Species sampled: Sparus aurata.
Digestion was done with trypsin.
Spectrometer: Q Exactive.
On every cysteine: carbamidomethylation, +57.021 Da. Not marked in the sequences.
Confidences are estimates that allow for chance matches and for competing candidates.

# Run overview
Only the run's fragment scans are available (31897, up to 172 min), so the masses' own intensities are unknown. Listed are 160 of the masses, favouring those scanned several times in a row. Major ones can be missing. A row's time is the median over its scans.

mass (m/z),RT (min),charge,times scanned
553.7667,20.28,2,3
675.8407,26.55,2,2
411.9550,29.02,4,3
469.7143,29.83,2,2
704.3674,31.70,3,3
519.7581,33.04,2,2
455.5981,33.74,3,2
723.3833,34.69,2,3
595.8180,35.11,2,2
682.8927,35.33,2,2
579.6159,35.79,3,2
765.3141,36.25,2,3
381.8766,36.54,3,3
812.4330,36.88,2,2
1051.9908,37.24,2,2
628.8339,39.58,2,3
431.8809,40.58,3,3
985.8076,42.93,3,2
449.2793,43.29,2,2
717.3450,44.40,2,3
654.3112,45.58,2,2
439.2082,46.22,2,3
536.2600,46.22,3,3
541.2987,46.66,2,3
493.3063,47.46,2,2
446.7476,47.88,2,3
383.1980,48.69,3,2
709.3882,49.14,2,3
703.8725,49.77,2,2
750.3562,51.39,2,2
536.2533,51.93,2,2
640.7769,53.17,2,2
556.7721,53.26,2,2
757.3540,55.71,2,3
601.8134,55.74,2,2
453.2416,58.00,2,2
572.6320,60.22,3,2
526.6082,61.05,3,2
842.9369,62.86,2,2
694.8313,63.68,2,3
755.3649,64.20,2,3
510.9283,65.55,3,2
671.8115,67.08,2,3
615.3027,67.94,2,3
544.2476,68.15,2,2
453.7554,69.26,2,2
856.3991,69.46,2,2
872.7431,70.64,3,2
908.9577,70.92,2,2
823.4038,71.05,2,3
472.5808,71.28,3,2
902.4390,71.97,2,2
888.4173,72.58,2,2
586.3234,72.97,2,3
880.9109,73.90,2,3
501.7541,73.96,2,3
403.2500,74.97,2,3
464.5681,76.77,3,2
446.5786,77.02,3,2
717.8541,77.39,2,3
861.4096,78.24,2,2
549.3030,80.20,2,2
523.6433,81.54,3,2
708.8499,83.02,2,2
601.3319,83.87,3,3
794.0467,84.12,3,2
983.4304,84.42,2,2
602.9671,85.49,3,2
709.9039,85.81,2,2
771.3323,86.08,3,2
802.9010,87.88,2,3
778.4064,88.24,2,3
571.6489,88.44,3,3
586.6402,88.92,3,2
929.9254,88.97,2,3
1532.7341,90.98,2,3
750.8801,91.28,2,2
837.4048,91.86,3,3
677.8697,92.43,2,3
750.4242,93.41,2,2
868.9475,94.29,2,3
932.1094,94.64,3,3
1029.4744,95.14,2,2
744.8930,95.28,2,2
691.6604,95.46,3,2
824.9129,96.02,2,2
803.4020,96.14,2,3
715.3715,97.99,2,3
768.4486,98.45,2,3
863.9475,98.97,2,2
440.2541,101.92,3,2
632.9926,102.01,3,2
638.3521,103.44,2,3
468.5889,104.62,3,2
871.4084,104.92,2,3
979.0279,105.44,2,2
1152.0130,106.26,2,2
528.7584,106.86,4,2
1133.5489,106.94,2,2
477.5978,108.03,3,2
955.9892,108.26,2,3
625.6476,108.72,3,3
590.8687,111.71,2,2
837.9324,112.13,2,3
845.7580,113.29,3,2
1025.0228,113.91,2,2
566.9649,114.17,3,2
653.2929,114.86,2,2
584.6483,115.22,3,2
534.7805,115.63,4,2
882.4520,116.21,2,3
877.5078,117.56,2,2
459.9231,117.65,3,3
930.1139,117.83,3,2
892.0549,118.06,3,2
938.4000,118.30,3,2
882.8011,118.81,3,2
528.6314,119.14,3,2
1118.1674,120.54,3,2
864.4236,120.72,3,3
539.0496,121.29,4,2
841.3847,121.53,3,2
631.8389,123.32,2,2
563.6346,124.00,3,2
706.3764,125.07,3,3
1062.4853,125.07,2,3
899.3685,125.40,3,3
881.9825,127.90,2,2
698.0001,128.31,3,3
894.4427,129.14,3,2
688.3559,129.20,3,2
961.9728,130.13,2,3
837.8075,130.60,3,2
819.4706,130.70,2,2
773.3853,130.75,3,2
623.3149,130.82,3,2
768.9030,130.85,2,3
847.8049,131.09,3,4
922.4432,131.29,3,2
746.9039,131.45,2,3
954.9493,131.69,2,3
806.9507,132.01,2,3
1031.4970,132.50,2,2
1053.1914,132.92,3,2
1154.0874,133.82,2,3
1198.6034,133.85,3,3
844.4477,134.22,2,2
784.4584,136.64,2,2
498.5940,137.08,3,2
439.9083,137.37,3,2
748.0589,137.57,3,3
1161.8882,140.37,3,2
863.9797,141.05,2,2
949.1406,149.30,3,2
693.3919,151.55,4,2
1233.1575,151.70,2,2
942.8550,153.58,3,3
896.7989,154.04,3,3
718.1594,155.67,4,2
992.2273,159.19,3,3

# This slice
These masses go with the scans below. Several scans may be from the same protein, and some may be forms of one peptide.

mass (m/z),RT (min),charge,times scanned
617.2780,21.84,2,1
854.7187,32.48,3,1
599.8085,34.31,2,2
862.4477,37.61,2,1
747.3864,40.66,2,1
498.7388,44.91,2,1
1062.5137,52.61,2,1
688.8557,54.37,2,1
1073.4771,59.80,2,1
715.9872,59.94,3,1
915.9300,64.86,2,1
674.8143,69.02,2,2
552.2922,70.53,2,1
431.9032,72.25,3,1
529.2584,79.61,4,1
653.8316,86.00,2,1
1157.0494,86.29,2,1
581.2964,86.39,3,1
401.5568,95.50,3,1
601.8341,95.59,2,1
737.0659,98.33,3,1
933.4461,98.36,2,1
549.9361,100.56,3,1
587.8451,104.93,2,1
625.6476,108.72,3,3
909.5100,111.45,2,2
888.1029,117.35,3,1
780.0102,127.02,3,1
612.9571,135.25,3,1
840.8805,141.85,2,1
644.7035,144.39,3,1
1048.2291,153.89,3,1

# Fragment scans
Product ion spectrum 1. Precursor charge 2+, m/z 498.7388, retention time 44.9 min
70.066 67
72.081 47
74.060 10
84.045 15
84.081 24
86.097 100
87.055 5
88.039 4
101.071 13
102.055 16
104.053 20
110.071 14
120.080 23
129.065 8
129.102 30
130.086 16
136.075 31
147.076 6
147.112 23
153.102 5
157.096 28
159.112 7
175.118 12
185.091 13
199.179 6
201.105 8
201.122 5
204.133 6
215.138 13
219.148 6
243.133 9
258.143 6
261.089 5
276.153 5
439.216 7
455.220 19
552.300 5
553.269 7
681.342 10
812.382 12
Peptide: SPMELYEK, very high, 99%
Fragment ions: Imm-P = 70.066 | Imm-E-H2O = 84.045 | Imm-K-NH3 = 84.081 | Imm-L/I = 86.097 | Imm-E = 102.055 | Imm-M = 104.053 | y1-H2O+ = 129.102 | y1-NH3+ = 130.086 | Imm-Y = 136.075 | y1+ = 147.112 | a2+ = 157.096 | b2+ = 185.091 | internal-EL-CO = 215.138 | internal-EL = 243.133 | y2-H2O+ = 258.143 | internal-ME = 261.089 | y2+ = 276.153 | y3+ = 439.216 | y7++ = 455.220 | y4+ = 552.300 | y5+ = 681.342 | y6+ = 812.382

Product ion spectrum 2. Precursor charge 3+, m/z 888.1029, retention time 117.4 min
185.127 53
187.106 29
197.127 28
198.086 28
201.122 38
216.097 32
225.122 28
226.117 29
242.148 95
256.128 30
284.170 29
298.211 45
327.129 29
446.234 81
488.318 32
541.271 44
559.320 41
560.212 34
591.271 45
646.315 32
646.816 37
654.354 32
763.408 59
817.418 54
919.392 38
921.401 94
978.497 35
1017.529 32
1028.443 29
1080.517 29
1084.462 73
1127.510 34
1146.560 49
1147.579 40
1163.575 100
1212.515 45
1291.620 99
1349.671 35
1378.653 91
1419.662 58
Peptide: LQQSELSLDDLGSEESLYIQEHK selected as M+1, high, 90%
Fragment ions: b2-NH3+ = 225.122 | b2+ = 242.148 | y2+ = 284.170 | y4+ = 541.271 | y5+ = 654.354 | y6+ = 817.418 | y8+ = 1017.529 | y9+ = 1146.560 | y12+ = 1419.662

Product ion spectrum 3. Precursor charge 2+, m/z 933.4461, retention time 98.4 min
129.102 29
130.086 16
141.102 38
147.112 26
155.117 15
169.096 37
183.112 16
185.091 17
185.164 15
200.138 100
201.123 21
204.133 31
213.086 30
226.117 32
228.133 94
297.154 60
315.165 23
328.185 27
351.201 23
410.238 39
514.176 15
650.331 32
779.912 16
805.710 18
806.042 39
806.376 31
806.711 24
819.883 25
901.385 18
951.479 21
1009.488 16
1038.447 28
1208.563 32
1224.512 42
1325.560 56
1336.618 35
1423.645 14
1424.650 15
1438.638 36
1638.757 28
Peptide: NISLLTGEHYEEEFGK, very high, 99%
Fragment ions: y1-H2O+ = 129.102 | y1-NH3+ = 130.086 | y1+ = 147.112 | internal-IS-H2O = 183.112 | a2+ = 200.138 | internal-IS = 201.123 | y2+ = 204.133 | b2+ = 228.133 | b3-H2O+ = 297.154 | b3+ = 315.165 | y3+ = 351.201 | b4-H2O+ = 410.238 | y14++ = 819.883 | y7+ = 901.385 | y8+ = 1038.447 | y10+ = 1224.512 | y11+ = 1325.560 | y12+ = 1438.638 | y14+ = 1638.757

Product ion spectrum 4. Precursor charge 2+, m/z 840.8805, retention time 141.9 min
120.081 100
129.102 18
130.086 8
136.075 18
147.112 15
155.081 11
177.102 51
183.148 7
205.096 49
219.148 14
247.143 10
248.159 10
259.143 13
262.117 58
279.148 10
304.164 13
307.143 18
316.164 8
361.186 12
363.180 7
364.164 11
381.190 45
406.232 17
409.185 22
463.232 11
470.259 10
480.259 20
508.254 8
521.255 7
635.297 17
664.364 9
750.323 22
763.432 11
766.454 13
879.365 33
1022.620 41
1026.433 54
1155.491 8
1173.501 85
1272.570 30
Peptide: GFGFVFFEDNDSATK, very high, 99%
Fragment ions: Imm-F = 120.081 | y1-H2O+ = 129.102 | y1-NH3+ = 130.086 | y1+ = 147.112 | a2+ = 177.102 | b2+ = 205.096 | internal-FV-CO = 219.148 | internal-FV = 247.143 | y2+ = 248.159 | b3+ = 262.117 | internal-GFV = 304.164 | a4+ = 381.190 | y4+ = 406.232 | b4+ = 409.185 | a5+ = 480.259 | b5+ = 508.254 | y5+ = 521.255 | y6+ = 635.297 | y7+ = 750.323 | y8+ = 879.365 | y9+ = 1026.433 | y10-H2O+ = 1155.491 | y10+ = 1173.501 | y11+ = 1272.570

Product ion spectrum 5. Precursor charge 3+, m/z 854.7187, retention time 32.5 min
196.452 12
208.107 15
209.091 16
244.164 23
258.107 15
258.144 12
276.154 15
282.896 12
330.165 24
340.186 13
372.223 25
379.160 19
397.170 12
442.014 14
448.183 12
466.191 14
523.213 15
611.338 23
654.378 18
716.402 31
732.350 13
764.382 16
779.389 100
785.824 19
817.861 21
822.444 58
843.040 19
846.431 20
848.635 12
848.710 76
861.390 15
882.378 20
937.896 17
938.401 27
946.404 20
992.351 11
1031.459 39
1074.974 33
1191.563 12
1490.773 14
Peptide: QPSTSGLQEGEEESNKEEQQAEK, high, 90%
Fragment ions: b2-H2O+ = 208.107 | b2-NH3+ = 209.091 | y2-H2O+ = 258.144 | y2+ = 276.154 | y3-NH3+ = 330.165 | b4-NH3+ = 397.170 | y6+ = 732.350 | y14++ = 817.861 | precursor-H2O+++ = 848.710 | y7+ = 861.390 | y15++ = 882.378 | y16-NH3++ = 937.896 | y16-NH3++ iso1 = 938.401 | y16++ = 946.404 | y18++ = 1031.459 | y19++ = 1074.974

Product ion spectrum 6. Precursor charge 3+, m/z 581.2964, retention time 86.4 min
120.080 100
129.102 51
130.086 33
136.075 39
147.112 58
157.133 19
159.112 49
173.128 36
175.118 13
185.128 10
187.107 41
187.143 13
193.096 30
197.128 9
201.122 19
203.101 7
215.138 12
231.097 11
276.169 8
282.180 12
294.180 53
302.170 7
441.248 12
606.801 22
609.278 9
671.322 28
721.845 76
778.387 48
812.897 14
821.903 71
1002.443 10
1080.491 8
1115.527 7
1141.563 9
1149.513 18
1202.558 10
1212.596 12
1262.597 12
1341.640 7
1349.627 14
Peptide: VSLTEATERENAFFK, very high, 99%
Fragment ions: Imm-F = 120.080 | y1-H2O+ = 129.102 | y1-NH3+ = 130.086 | y1+ = 147.112 | a2+ = 159.112 | internal-SL-CO = 173.128 | b2+ = 187.107 | internal-LT-CO = 187.143 | internal-LT-H2O = 197.128 | internal-SL = 201.122 | internal-TE-CO = 203.101 | internal-LT = 215.138 | internal-TE = 231.097 | y2-H2O+ = 276.169 | b3-H2O+ = 282.180 | y2+ = 294.180 | internal-SLT = 302.170 | y3+ = 441.248 | y10++ = 606.801 | y11++ = 671.322 | y12++ = 721.845 | y13++ = 778.387 | y14-H2O++ = 812.897 | y14++ = 821.903 | y9+ = 1141.563 | y10+ = 1212.596 | y11+ = 1341.640

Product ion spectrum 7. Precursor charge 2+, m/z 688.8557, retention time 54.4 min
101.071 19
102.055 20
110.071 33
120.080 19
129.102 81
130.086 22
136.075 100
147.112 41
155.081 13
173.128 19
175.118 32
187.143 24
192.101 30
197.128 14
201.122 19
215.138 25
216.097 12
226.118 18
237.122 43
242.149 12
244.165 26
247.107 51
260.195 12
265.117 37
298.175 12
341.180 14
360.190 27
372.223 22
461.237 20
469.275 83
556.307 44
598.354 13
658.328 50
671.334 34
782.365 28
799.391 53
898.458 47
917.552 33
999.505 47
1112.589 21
Peptide: YTLTVQDSPPGAK, very high, 99%
Fragment ions: Imm-Q = 101.071 | y1-H2O+ = 129.102 | y1-NH3+ = 130.086 | Imm-Y = 136.075 | y1+ = 147.112 | internal-PG = 155.081 | internal-TL-CO = 187.143 | internal-TL-H2O = 197.128 | y2-NH3+ = 201.122 | internal-TL = 215.138 | internal-PGA = 226.118 | a2+ = 237.122 | b2-H2O+ = 247.107 | b2+ = 265.117 | b3-H2O+ = 360.190 | y4+ = 372.223 | b4-H2O+ = 461.237 | y5+ = 469.275 | y6+ = 556.307 | y7+ = 671.334 | y8-NH3+ = 782.365 | y8+ = 799.391 | y9+ = 898.458 | y10+ = 999.505 | y11+ = 1112.589

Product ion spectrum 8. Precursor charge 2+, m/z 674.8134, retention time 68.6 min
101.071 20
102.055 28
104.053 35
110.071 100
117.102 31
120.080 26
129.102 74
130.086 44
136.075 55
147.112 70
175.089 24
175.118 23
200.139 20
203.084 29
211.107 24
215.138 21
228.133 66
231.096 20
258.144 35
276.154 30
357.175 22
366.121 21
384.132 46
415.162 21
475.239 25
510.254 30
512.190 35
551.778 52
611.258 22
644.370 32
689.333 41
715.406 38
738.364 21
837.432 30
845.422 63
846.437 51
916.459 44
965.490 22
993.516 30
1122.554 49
Peptide: DMHQVLDAYEK, very high, 99%
Fragment ions: Imm-Q = 101.071 | Imm-E = 102.055 | Imm-M = 104.053 | Imm-H = 110.071 | y1-H2O+ = 129.102 | y1-NH3+ = 130.086 | Imm-Y = 136.075 | y1+ = 147.112 | y2-H2O+ = 258.144 | y2+ = 276.154 | b3-H2O+ = 366.121 | b3+ = 384.132 | y4+ = 510.254 | b4+ = 512.190 | y9++ = 551.778 | b5+ = 611.258 | y6+ = 738.364 | y7+ = 837.432 | y8+ = 965.490
Probable co-eluting peptide: VQEFMAGAQGALK (2+), giving b2+ = 228.133 | b3+ = 357.175 | y7+ = 644.370 | y8+ = 715.406 | y10+ = 993.516 | y11+ = 1122.554

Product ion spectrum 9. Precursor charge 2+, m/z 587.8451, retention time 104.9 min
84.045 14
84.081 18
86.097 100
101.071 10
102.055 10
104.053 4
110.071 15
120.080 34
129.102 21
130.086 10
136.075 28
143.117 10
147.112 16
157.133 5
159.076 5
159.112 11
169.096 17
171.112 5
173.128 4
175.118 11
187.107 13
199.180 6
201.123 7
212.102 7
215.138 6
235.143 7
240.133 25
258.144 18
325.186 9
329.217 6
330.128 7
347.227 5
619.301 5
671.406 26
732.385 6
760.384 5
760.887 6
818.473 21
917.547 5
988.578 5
Peptide: VSAVFPNILSK, very high, 99%
Fragment ions: Imm-K-NH3 = 84.081 | Imm-L/I = 86.097 | Imm-F = 120.080 | y1-H2O+ = 129.102 | y1-NH3+ = 130.086 | internal-AV-CO = 143.117 | y1+ = 147.112 | internal-SA = 159.076 | a2+ = 159.112 | b2-H2O+ = 169.096 | internal-AV = 171.112 | internal-LS-CO = 173.128 | b2+ = 187.107 | internal-LS = 201.123 | internal-PN = 212.102 | b3-H2O+ = 240.133 | b3+ = 258.144 | internal-PNI = 325.186 | y3-H2O+ = 329.217 | y3+ = 347.227 | y6+ = 671.406 | y7+ = 818.473 | y8+ = 917.547 | y9+ = 988.578

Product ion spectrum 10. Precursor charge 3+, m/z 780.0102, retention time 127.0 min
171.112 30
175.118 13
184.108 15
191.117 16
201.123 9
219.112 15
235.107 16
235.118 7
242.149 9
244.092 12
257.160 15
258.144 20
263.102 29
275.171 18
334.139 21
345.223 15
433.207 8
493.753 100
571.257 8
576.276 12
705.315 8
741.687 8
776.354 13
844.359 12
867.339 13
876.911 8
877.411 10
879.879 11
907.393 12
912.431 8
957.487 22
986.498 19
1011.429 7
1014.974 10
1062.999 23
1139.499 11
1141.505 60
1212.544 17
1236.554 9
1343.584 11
Peptide: VAFDFATNEMAPHMAEWDQK, very high, 99%
Fragment ions: b2+ = 171.112 | y2-H2O+ = 257.160 | y2-NH3+ = 258.144 | y2+ = 275.171 | internal-AFD = 334.139 | b4+ = 433.207 | y9++ = 571.257 | y4+ = 576.276 | y5+ = 705.315 | y6+ = 776.354 | y14++ = 844.359 | y15++ = 879.879 | y7+ = 907.393 | y9+ = 1141.505 | y10+ = 1212.544 | y11+ = 1343.584

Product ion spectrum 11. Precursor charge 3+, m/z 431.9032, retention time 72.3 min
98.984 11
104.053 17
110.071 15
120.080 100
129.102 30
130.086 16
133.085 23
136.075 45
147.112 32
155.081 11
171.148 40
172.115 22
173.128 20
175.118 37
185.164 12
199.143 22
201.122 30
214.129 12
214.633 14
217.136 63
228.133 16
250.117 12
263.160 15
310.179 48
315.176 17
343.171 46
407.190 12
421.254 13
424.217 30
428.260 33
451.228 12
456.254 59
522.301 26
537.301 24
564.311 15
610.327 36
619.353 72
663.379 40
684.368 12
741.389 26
Peptide: GRELPGFINYK, very high, 99%
Fragment ions: Imm-F = 120.080 | y1-H2O+ = 129.102 | y1-NH3+ = 130.086 | Imm-Y = 136.075 | y1+ = 147.112 | internal-PG = 155.081 | b2+ = 214.129 | internal-IN = 228.133 | a3+ = 315.176 | b3+ = 343.171 | y3-NH3+ = 407.190 | y3+ = 424.217 | a4+ = 428.260 | b4+ = 456.254 | y4+ = 537.301 | b6+ = 610.327 | y5+ = 684.368 | y6+ = 741.389

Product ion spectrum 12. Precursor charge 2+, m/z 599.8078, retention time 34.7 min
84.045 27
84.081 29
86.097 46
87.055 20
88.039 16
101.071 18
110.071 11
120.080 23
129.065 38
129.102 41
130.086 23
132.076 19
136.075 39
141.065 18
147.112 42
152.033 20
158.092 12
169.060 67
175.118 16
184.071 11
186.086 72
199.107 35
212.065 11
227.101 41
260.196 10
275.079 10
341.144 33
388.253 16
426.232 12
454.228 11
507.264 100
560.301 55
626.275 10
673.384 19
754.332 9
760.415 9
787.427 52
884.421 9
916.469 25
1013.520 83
Peptide: GQPENIGDQIK, very high, 99%
Fragment ions: Imm-E-H2O = 84.045 | Imm-K-NH3 = 84.081 | Imm-L/I = 86.097 | Imm-N = 87.055 | Imm-D = 88.039 | Imm-Q = 101.071 | y1-H2O+ = 129.102 | y1-NH3+ = 130.086 | y1+ = 147.112 | a2+ = 158.092 | b2-NH3+ = 169.060 | b2+ = 186.086 | internal-PE-CO = 199.107 | internal-PE = 227.101 | y2+ = 260.196 | internal-PEN = 341.144 | y3+ = 388.253 | internal-PENI = 454.228 | y9++ = 507.264 | y5+ = 560.301 | internal-PENIGD = 626.275 | y6+ = 673.384 | y7+ = 787.427 | y8+ = 916.469 | y9+ = 1013.520

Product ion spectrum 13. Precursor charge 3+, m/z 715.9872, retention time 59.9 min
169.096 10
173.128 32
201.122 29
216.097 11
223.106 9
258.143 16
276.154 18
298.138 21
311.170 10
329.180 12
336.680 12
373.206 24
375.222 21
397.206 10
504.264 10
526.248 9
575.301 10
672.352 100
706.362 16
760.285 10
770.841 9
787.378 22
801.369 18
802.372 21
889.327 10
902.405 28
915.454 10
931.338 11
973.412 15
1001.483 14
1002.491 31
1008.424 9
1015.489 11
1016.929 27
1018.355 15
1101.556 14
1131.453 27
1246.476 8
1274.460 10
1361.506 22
Peptide: ISYQDHEEELDDPAEVEK, very high, 98%
Fragment ions: internal-PA = 169.096 | a2+ = 173.128 | b2+ = 201.122 | y2-H2O+ = 258.143 | y2+ = 276.154 | internal-PAE = 298.138 | y6++ = 336.680 | y3+ = 375.222 | internal-PAEV = 397.206 | y4+ = 504.264 | internal-PAEVE = 526.248 | y5+ = 575.301 | y6+ = 672.352 | y7+ = 787.378 | y8+ = 902.405 | y16++ = 973.412 | y17-NH3++ = 1008.424 | y9+ = 1015.489 | y17++ = 1016.929 | b9+ = 1131.453

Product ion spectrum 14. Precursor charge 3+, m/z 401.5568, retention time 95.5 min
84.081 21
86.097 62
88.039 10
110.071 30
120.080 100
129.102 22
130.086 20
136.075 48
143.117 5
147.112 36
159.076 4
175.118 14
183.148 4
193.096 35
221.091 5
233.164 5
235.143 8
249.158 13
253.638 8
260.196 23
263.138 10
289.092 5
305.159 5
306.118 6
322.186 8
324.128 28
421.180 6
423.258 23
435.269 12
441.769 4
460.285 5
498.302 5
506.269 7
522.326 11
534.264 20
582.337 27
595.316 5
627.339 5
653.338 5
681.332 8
Peptide: DAHPLFVYLK, very high, 99%
Fragment ions: Imm-K-NH3 = 84.081 | Imm-L/I = 86.097 | a1+ = 88.039 | Imm-H = 110.071 | Imm-F = 120.080 | y1-H2O+ = 129.102 | y1-NH3+ = 130.086 | Imm-Y = 136.075 | y1+ = 147.112 | a2+ = 159.076 | internal-VY-CO = 235.143 | y2+ = 260.196 | internal-VY = 263.138 | b3-H2O+ = 306.118 | b3+ = 324.128 | b4+ = 421.180 | y3+ = 423.258 | a5+ = 506.269 | y4+ = 522.326 | b5+ = 534.264 | a6+ = 653.338 | b6+ = 681.332

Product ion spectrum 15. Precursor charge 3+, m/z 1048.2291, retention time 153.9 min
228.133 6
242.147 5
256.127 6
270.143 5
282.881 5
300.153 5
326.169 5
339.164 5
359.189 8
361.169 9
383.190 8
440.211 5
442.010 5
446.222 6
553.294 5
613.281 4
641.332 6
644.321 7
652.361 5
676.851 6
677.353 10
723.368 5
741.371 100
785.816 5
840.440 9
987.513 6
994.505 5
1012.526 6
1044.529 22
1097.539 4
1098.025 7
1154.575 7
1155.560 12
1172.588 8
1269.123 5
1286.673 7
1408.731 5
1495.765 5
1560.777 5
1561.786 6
Peptide: SSVSPDLNLVTVSALVSSTIQGFVPPTSPDK, high, 90%
Fragment ions: internal-LN = 228.133 | internal-IQ = 242.147 | b3-H2O+ = 256.127 | internal-PDL = 326.169 | y3+ = 359.189 | b4+ = 361.169 | internal-PPTS = 383.190 | b5-H2O+ = 440.211 | y4+ = 446.222 | internal-PDLNL = 553.294 | y6+ = 644.321 | internal-PDLNLV = 652.361 | y7-H2O+ = 723.368 | y7+ = 741.371 | y8+ = 840.440 | y9+ = 987.513 | b10-H2O+ = 994.505 | b10+ = 1012.526 | y10+ = 1044.529 | y11-H2O+ = 1154.575 | y11-NH3+ = 1155.560 | y11+ = 1172.588 | y15+ = 1560.777 | y15+ iso1 = 1561.786

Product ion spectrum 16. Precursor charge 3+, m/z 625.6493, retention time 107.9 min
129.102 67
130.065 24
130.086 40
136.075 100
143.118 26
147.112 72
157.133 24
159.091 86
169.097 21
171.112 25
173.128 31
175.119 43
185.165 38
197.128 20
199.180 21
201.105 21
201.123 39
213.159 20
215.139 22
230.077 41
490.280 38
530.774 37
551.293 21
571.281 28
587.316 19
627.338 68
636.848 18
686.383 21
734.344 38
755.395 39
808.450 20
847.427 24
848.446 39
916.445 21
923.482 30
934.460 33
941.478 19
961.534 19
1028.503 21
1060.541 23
Peptide: ARVDEYLSWQHMAIR, very high, 99%
Fragment ions: Imm-Y = 136.075 | Imm-W = 159.091 | internal-LS-CO = 173.128 | y1+ = 175.119 | internal-LS = 201.123 | y4+ = 490.280 | b5+ = 571.281 | y5+ = 627.338 | b6+ = 734.344 | y6+ = 755.395 | b7+ = 847.427 | b8-H2O+ = 916.445 | b8+ = 934.460 | y7+ = 941.478 | y8+ = 1028.503

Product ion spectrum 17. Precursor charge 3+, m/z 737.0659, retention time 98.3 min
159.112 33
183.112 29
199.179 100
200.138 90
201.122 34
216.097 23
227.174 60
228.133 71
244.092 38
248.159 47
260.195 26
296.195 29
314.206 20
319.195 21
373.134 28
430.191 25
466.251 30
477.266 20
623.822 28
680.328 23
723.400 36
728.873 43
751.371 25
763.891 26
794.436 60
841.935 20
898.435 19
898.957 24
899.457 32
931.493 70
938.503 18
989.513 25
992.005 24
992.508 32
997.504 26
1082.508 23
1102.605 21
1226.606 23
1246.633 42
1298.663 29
Peptide: ILSVNGVDLSTATHEQAAAALK, high, 90%
Fragment ions: a2+ = 199.179 | b2+ = 227.174 | y2+ = 260.195 | b3-H2O+ = 296.195 | b3+ = 314.206 | y15++ = 763.891 | y17++ = 841.935 | y18++ = 898.957 | y18++ iso1 = 899.457 | y9+ = 938.503 | y20++ = 992.005 | y20++ iso1 = 992.508 | y13+ = 1298.663

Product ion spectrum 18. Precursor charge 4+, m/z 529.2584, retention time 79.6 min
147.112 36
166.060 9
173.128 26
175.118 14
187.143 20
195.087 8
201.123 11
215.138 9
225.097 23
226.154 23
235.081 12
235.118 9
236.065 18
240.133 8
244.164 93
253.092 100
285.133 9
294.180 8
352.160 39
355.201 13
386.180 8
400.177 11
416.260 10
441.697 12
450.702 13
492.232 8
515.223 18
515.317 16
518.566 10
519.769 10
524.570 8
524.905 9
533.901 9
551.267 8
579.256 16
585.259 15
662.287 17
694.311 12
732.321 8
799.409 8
Peptide: DHVYFHTLYNDGHATVPK, very high, 99%
Fragment ions: y1+ = 147.112 | internal-TV-CO = 173.128 | internal-TL-CO = 187.143 | internal-GH = 195.087 | internal-TV = 201.123 | internal-TL = 215.138 | a2+ = 225.097 | y2-H2O+ = 226.154 | b2-H2O+ = 235.081 | y2+ = 244.164 | b2+ = 253.092 | internal-FH = 285.133 | b3+ = 352.160 | y7++ = 355.201 | internal-FHT = 386.180 | b6++ = 400.177 | b7-H2O++ = 441.697 | b7++ = 450.702 | b4+ = 515.223 | y5+ = 515.317 | b13+++ = 533.901 | y10++ = 551.267 | b5+ = 662.287

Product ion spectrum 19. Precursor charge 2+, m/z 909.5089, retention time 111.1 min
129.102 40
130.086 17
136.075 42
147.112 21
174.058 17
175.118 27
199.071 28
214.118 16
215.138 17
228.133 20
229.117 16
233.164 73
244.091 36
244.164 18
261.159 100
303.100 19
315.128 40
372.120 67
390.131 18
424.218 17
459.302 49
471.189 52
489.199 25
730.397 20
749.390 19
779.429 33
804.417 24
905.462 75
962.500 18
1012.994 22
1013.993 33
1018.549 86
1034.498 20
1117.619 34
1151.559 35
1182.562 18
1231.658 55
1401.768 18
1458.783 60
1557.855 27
Peptide: LFVGGLNVLTTEDGVRK, very high, 99%
Fragment ions: y1-H2O+ = 129.102 | y1-NH3+ = 130.086 | y1+ = 147.112 | internal-NV = 214.118 | internal-LT = 215.138 | internal-LN = 228.133 | a2+ = 233.164 | b2+ = 261.159 | y4+ = 459.302 | y15++ = 779.429 | y7+ = 804.417 | y8+ = 905.462 | y9+ = 1018.549 | y10+ = 1117.619 | y11+ = 1231.658 | y13+ = 1401.768 | y14+ = 1458.783 | y15+ = 1557.855

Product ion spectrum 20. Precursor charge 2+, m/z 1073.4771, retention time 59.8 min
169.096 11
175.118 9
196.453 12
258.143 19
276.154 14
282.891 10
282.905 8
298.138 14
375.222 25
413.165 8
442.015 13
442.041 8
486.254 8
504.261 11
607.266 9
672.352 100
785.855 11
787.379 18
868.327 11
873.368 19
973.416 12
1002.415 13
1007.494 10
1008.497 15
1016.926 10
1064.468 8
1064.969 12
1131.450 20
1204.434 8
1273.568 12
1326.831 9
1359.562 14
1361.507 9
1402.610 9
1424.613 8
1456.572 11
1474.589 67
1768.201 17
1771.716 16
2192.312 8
The same neutral mass as scan 13, in a different charge state and at about the same time. The peaks in common include scan 13's b9+, y2+, y3+, y4+, y6+, y7+, y16++ and y17++.
Peptide: ISYQDHEEELDDPAEVEK, very high, 99%
Fragment ions: internal-PA = 169.096 | y2-H2O+ = 258.143 | y2+ = 276.154 | internal-PAE = 298.138 | y3+ = 375.222 | internal-DPAE = 413.165 | y4-H2O+ = 486.254 | y4+ = 504.261 | b5+ = 607.266 | y6+ = 672.352 | y7+ = 787.379 | b7+ = 873.368 | y16++ = 973.416 | b8+ = 1002.415 | y17++ = 1016.926 | precursor-H2O++ = 1064.468 | precursor-H2O++ iso1 = 1064.969 | b9+ = 1131.450 | y11+ = 1273.568 | b11+ = 1359.562 | y12+ = 1402.610 | b12-H2O+ = 1456.572 | b12+ = 1474.589 | b15+ = 1771.716

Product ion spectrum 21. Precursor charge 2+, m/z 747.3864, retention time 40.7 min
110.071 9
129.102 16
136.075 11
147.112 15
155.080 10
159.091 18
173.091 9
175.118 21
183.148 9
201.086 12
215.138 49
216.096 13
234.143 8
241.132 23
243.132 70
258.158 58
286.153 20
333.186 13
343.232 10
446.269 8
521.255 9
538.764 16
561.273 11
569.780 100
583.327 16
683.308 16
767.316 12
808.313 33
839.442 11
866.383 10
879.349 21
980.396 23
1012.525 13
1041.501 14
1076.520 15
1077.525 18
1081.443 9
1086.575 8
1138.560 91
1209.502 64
Peptide: ELIPSDQQHLSAR, very high, 99%
Fragment ions: Imm-H = 110.071 | y1+ = 175.118 | a2+ = 215.138 | b2+ = 243.132 | y3+ = 333.186 | y4+ = 446.269 | y9++ = 521.255 | y10-NH3++ = 561.273 | y10++ = 569.780 | y5+ = 583.327 | y7+ = 839.442 | y9+ = 1041.501 | y10+ = 1138.560
Probable co-eluting peptide: WVAGTTAGGCMNNR (2+), giving b2+ = 286.153 | y7+ = 808.313 | y8+ = 879.349 | y9+ = 980.396 | y10+ = 1081.443 | y12+ = 1209.502

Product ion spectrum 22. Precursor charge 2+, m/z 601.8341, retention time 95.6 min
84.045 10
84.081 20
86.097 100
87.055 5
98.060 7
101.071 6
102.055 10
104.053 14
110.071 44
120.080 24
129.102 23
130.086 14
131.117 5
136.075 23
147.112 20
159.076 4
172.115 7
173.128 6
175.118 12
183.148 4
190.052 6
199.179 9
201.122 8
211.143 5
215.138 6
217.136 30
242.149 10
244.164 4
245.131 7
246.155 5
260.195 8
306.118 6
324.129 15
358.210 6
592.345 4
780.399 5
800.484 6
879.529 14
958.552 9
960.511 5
The same neutral mass as scan 14, in a different charge state and at about the same time. Recurring here: scan 14's b3+, y1+ and y2+.
Peptide: DAHPLFVYLK, high, 90%
Fragment ions: Imm-K-NH3 = 84.081 | Imm-L/I = 86.097 | Imm-H = 110.071 | Imm-F = 120.080 | y1-H2O+ = 129.102 | y1-NH3+ = 130.086 | Imm-Y = 136.075 | y1+ = 147.112 | a2+ = 159.076 | internal-PL-CO = 183.148 | internal-PL = 211.143 | y2+ = 260.195 | b3-H2O+ = 306.118 | b3+ = 324.129 | internal-PLF = 358.210 | b7+ = 780.399 | y7+ = 879.529

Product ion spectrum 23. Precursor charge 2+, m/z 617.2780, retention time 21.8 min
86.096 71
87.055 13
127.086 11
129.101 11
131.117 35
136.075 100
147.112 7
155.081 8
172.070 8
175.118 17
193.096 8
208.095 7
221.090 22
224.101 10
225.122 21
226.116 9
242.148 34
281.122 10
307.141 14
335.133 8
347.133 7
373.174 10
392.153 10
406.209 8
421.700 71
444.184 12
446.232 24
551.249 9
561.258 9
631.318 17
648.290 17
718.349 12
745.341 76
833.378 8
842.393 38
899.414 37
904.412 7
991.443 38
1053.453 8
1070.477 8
Peptide: YGNGPPSDAAER, very high, 99%
Fragment ions: Imm-N = 87.055 | internal-GP-CO = 127.086 | Imm-Y = 136.075 | internal-GP = 155.081 | internal-GN = 172.070 | y1+ = 175.118 | a2+ = 193.096 | b2+ = 221.090 | a3+ = 307.141 | b3+ = 335.133 | y7++ = 373.174 | b4+ = 392.153 | y8++ = 421.700 | y4+ = 446.232 | y5+ = 561.258 | y6+ = 648.290 | y7+ = 745.341 | y8+ = 842.393 | y9+ = 899.414 | y11-NH3+ = 1053.453 | y11+ = 1070.477

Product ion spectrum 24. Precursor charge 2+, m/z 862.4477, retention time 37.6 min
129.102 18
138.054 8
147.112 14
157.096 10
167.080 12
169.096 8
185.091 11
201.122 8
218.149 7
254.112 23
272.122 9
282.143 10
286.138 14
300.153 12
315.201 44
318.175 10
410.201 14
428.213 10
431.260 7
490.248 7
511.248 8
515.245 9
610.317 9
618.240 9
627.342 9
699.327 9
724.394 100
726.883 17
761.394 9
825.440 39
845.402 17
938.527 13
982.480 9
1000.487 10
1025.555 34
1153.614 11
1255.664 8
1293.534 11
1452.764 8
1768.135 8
Peptide: PSSPTTQSITPPSQPAK, very high, 99%
Fragment ions: y1-H2O+ = 129.102 | y1+ = 147.112 | a2+ = 157.096 | b2-H2O+ = 167.080 | internal-PA = 169.096 | b2+ = 185.091 | y2-NH3+ = 201.122 | y2+ = 218.149 | b3-H2O+ = 254.112 | b3+ = 272.122 | internal-PPS = 282.143 | internal-SPT = 286.138 | internal-PTT = 300.153 | y3+ = 315.201 | internal-PPSQ = 410.201 | internal-PTTQ = 428.213 | internal-PTTQS = 515.245 | y6-NH3+ = 610.317 | y6+ = 627.342 | b7+ = 699.327 | y7+ = 724.394 | y14++ = 726.883 | y15-H2O++ = 761.394 | y8+ = 825.440 | y9+ = 938.527 | b10-H2O+ = 982.480 | b10+ = 1000.487 | y10+ = 1025.555 | y11+ = 1153.614 | y14+ = 1452.764

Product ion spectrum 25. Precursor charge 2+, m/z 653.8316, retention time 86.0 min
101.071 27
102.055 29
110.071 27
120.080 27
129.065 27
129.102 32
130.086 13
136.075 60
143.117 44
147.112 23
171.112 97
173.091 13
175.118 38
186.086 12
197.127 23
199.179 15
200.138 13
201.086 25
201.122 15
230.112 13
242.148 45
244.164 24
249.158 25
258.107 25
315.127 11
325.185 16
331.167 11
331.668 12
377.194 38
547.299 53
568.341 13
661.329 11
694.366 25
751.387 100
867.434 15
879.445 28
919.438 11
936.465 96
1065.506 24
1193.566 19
Peptide: LGAEGQGFGIAMR, very high, 99%
Fragment ions: Imm-Q = 101.071 | Imm-E = 102.055 | Imm-F = 120.080 | internal-GA = 129.065 | a2+ = 143.117 | b2+ = 171.112 | internal-AE-CO = 173.091 | y1+ = 175.118 | internal-GQ = 186.086 | internal-AE = 201.086 | b3+ = 242.148 | internal-GAE = 258.107 | internal-EGQ = 315.127 | y3+ = 377.194 | y5+ = 547.299 | y6+ = 694.366 | y7+ = 751.387 | y8+ = 879.445 | y9-NH3+ = 919.438 | y9+ = 936.465 | y10+ = 1065.506 | y12+ = 1193.566

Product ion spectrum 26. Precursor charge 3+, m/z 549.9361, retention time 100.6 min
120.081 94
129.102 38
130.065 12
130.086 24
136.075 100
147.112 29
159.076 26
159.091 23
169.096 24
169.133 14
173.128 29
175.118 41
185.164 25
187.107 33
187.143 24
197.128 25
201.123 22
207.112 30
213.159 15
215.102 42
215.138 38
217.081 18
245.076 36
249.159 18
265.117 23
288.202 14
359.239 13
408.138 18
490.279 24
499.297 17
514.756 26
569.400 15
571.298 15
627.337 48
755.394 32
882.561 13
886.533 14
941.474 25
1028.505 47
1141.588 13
Relative to scan 16, the neutral mass is about 227.14 Da lighter. Shared peaks include scan 16's y1+, y4+, y5+, y6+, y7+ and y8+.
Peptide: VDEYLSWQHMAIR, very high, 99%
Fragment ions: Imm-Y = 136.075 | Imm-W = 159.091 | internal-LS-CO = 173.128 | y1+ = 175.118 | a2+ = 187.107 | internal-LS = 201.123 | b2+ = 215.102 | internal-DE-CO = 217.081 | internal-DE = 245.076 | y2+ = 288.202 | y3+ = 359.239 | internal-DEY = 408.138 | y4+ = 490.279 | y8++ = 514.756 | y9++ = 571.298 | y5+ = 627.337 | y6+ = 755.394 | y7+ = 941.474 | y8+ = 1028.505 | y9+ = 1141.588

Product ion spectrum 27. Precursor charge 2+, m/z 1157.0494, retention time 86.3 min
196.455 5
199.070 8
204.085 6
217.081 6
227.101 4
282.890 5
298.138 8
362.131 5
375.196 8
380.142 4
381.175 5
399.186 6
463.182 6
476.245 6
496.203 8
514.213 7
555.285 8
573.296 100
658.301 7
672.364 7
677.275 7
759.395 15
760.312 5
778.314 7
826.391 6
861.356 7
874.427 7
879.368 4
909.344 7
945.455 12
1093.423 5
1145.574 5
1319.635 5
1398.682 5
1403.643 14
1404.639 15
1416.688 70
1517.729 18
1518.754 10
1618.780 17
Peptide: ESVTDYTTPSSSLADSVPTGGNK, high, 90%
Fragment ions: b2-H2O+ = 199.070 | b2+ = 217.081 | b3-H2O+ = 298.138 | internal-TDY-H2O = 362.131 | y4+ = 375.196 | internal-TDY = 380.142 | b4-H2O+ = 399.186 | y5+ = 476.245 | b5-H2O+ = 514.213 | y6-H2O+ = 555.285 | y6+ = 573.296 | y7+ = 672.364 | b6-H2O+ = 677.275 | y8+ = 759.395 | b7-H2O+ = 778.314 | y9+ = 874.427 | b8-H2O+ = 879.368 | y10+ = 945.455 | y12+ = 1145.574 | y14+ = 1319.635 | y15-H2O+ = 1398.682 | y15+ = 1416.688 | y16+ = 1517.729 | y17+ = 1618.780

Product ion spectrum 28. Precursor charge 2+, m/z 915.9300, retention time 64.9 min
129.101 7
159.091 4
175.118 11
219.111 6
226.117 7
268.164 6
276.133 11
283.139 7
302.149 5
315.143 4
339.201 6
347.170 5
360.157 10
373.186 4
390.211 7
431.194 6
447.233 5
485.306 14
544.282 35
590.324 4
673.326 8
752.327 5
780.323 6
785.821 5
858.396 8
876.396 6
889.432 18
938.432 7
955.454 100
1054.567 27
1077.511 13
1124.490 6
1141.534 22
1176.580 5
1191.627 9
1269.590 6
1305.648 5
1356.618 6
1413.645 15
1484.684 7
Peptide: FAGAAGSQWPGQEPGSQR, very high, 99%
Fragment ions: Imm-W = 159.091 | y1+ = 175.118 | b2+ = 219.111 | b3+ = 276.133 | internal-PGQ = 283.139 | internal-QW = 315.143 | b4+ = 347.170 | y3-NH3+ = 373.186 | y3+ = 390.211 | y4+ = 447.233 | y5+ = 544.282 | y6+ = 673.326 | y8+ = 858.396 | b9+ = 876.396 | y9-NH3+ = 938.432 | y9+ = 955.454 | y10+ = 1141.534 | y11+ = 1269.590 | y12+ = 1356.618 | y13+ = 1413.645 | y14+ = 1484.684

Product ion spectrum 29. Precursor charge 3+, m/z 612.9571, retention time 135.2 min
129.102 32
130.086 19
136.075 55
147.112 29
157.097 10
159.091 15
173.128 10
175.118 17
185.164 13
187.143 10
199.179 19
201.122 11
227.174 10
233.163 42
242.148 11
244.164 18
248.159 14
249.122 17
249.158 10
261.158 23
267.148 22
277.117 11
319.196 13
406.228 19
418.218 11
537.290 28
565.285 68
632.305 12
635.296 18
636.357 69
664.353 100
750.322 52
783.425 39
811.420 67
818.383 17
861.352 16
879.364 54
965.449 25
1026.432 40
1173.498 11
Relative to scan 4, the neutral mass is about 156.10 Da heavier. Shared peaks include that scan's y1+, y2+, y4+, y6+, y7+, y8+, y9+ and y10+. Moved by the same mass: scan 4's b3+ to 418.218 (b4+ here), b4+ to 565.285 (b5+ here), b5+ to 664.353 (b6+ here).
Peptide: RGFGFVFFEDNDSATK, very high, 99%
Fragment ions: y1-H2O+ = 129.102 | y1-NH3+ = 130.086 | y1+ = 147.112 | y2+ = 248.159 | internal-FE-CO = 249.122 | internal-FE = 277.117 | y3+ = 319.196 | y4+ = 406.228 | b4+ = 418.218 | a5+ = 537.290 | b5+ = 565.285 | y6+ = 635.296 | a6+ = 636.357 | b6+ = 664.353 | y7+ = 750.322 | a7+ = 783.425 | b7+ = 811.420 | y8-H2O+ = 861.352 | y8+ = 879.364 | y9+ = 1026.432 | y10+ = 1173.498

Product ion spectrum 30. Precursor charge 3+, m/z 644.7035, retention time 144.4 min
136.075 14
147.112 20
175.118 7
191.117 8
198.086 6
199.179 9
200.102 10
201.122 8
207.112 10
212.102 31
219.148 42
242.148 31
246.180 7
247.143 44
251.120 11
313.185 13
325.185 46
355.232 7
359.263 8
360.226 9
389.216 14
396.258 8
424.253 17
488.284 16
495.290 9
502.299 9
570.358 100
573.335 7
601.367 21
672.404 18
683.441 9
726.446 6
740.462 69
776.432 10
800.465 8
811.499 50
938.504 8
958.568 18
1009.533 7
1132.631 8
Peptide: VFIQLAQSSFAGLPNLVK, very high, 99%
Fragment ions: y1+ = 147.112 | internal-AQ = 200.102 | internal-PN = 212.102 | a2+ = 219.148 | internal-IQ = 242.148 | y2+ = 246.180 | b2+ = 247.143 | internal-QLA = 313.185 | internal-LPN = 325.185 | internal-IQL = 355.232 | y3+ = 359.263 | b3+ = 360.226 | internal-FIQ = 389.216 | internal-PNLV = 424.253 | b4+ = 488.284 | internal-FIQL = 502.299 | y5+ = 570.358 | b5+ = 601.367 | b6+ = 672.404 | y6+ = 683.441 | y7+ = 740.462 | b7+ = 800.465 | y8+ = 811.499 | y9+ = 958.568 | y11+ = 1132.631

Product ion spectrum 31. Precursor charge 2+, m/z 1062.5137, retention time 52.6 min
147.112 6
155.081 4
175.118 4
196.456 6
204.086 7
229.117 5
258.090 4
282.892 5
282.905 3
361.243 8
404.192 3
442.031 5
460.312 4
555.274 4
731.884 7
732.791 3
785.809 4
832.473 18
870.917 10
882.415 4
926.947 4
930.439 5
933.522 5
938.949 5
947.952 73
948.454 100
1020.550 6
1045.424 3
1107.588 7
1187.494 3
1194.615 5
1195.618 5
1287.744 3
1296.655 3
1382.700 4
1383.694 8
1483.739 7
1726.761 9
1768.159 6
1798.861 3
Peptide: VEPGPCTSTSSSTPSTSVTLK selected as M+1, very high, 99%
Fragment ions: y1+ = 147.112 | internal-PG = 155.081 | b2+ = 229.117 | internal-PC = 258.090 | y3+ = 361.243 | y4+ = 460.312 | y8+ = 832.473 | y17++ = 870.917 | y9+ = 933.522 | y19-H2O++ = 938.949 | y19++ = 947.952 | y19++ iso1 = 948.454 | y10+ = 1020.550 | y11+ = 1107.588 | y12+ = 1194.615 | y12+ iso1 = 1195.618 | y14+ = 1382.700 | y14+ iso1 = 1383.694 | y15+ = 1483.739

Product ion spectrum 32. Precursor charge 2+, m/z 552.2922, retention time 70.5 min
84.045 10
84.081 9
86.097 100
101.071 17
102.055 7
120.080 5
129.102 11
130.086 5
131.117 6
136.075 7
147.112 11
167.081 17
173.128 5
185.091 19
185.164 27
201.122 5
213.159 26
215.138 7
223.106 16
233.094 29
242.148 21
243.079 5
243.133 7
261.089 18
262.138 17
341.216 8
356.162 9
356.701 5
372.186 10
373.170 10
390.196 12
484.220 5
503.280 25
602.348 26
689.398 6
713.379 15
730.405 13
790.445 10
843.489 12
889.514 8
Peptide: EMLQVLQDK, very high, 99%
Fragment ions: Imm-E-H2O = 84.045 | Imm-K-NH3 = 84.081 | Imm-L/I = 86.097 | Imm-Q = 101.071 | a1+ = 102.055 | y1-H2O+ = 129.102 | y1-NH3+ = 130.086 | y1+ = 147.112 | internal-VL-CO = 185.164 | internal-VL = 213.159 | a2+ = 233.094 | internal-LQ = 242.148 | b2-H2O+ = 243.079 | b2+ = 261.089 | y2+ = 262.138 | internal-LQV = 341.216 | b3-H2O+ = 356.162 | y6-H2O++ = 356.701 | y3-H2O+ = 372.186 | y3-NH3+ = 373.170 | y3+ = 390.196 | b4-H2O+ = 484.220 | y4+ = 503.280 | y5+ = 602.348 | y6-NH3+ = 713.379 | y6+ = 730.405 | y7+ = 843.489

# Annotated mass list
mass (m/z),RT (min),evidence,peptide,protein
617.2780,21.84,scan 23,YGNGPPSDAAER,Mx3
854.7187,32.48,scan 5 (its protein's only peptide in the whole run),QPSTSGLQEGEEESNKEEQQAEK,daxx (rests on one peptide)
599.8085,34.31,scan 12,GQPENIGDQIK,Mx3
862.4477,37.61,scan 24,PSSPTTQSITPPSQPAK,Disks large homolog 1 (A0A671YPS3)
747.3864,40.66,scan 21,ELIPSDQQHLSAR,CRYL1
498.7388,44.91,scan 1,SPMELYEK,WARS1
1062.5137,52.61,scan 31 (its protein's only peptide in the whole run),VEPGPCTSTSSSTPSTSVTLK selected as M+1,daxx (rests on one peptide)
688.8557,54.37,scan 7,YTLTVQDSPPGAK,METTL13
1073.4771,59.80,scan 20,ISYQDHEEELDDPAEVEK,Mx3
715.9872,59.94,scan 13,ISYQDHEEELDDPAEVEK,Mx3
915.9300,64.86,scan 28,FAGAAGSQWPGQEPGSQR,IK cytokine (A0A671TTN1)
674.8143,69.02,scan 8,DMHQVLDAYEK,WARS1
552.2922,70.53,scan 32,EMLQVLQDK,Mx3
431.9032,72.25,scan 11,GRELPGFINYK,Mx3
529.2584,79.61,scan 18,DHVYFHTLYNDGHATVPK,Mx3
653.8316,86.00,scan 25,LGAEGQGFGIAMR,ACAD8
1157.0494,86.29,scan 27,ESVTDYTTPSSSLADSVPTGGNK,PRRC2C
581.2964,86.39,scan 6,VSLTEATERENAFFK,Mx3
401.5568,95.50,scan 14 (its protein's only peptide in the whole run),DAHPLFVYLK,Uncharacterized protein (A0ACD6B6X9) (rests on one peptide)
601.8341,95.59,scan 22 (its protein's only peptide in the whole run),DAHPLFVYLK,Uncharacterized protein (A0ACD6B6X9) (rests on one peptide)
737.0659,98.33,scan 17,ILSVNGVDLSTATHEQAAAALK,Disks large homolog 1 (A0A671YPS3)
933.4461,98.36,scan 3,NISLLTGEHYEEEFGK,gstt1b
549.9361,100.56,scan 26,VDEYLSWQHMAIR,gstt1b
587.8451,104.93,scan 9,VSAVFPNILSK,METTL13
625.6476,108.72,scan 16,ARVDEYLSWQHMAIR,gstt1b
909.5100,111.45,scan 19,LFVGGLNVLTTEDGVRK,RRM domain-containing protein (A0A671Y6Y4)
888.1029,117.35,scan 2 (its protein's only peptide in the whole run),LQQSELSLDDLGSEESLYIQEHK selected as M+1,daxx (rests on one peptide)
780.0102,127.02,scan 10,VAFDFATNEMAPHMAEWDQK,ACAD8
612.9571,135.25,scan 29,RGFGFVFFEDNDSATK,RRM domain-containing protein (A0A671Y6Y4)
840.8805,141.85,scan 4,GFGFVFFEDNDSATK,RRM domain-containing protein (A0A671Y6Y4)
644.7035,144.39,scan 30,VFIQLAQSSFAGLPNLVK,Mx3
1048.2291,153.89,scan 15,SSVSPDLNLVTVSALVSSTIQGFVPPTSPDK,Disks large homolog 1 (A0A671YPS3)

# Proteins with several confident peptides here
- Scans 1 and 8: 2 peptides of Tryptophan--tRNA ligase, cytoplasmic (WARS1, A0A671TUI4). These scans cover residues 13-20 and 147-157 of its 475 residues.
- Scans 2, 5 and 31: 3 peptides of Death domain-associated protein 6 (daxx, A0A671TGF5). These scans cover residues 159-179, 204-226 and 253-275 of its 749 residues.
- Scans 3, 16 and 26: 3 peptides of glutathione transferase (gstt1b, A0A671UWT7). These scans cover residues 32-47 and 93-107 of its 241 residues.
- Scans 4, 19 and 29: 3 peptides of RRM domain-containing protein (A0A671Y6Y4). These scans cover residues 8-24 and 138-153 of its 244 residues.
- Scans 6, 11, 12, 13, 18, 20, 23, 30 and 32: 8 peptides of Interferon-induced GTP-binding protein Mx (Mx3, C0L0J3). These scans cover residues 87-104, 152-162, 253-285, 323-334, 405-415, 446-463 and 578-586 of its 623 residues.
- Scans 7 and 9: 2 peptides of eEF1A lysine and N-terminal methyltransferase (METTL13, A0A671UZ27). These scans cover residues 275-287 and 621-631 of its 696 residues.
- Scans 10 and 25: 2 peptides of Isobutyryl-CoA dehydrogenase, mitochondrial (ACAD8, A0A671WP00). These scans cover residues 54-73 and 262-274 of its 419 residues.
- Scans 15, 17 and 24: 3 peptides of Disks large homolog 1 (LOC115590749, A0A671YPS3). These scans cover residues 148-164, 244-274 and 734-755 of its 1107 residues.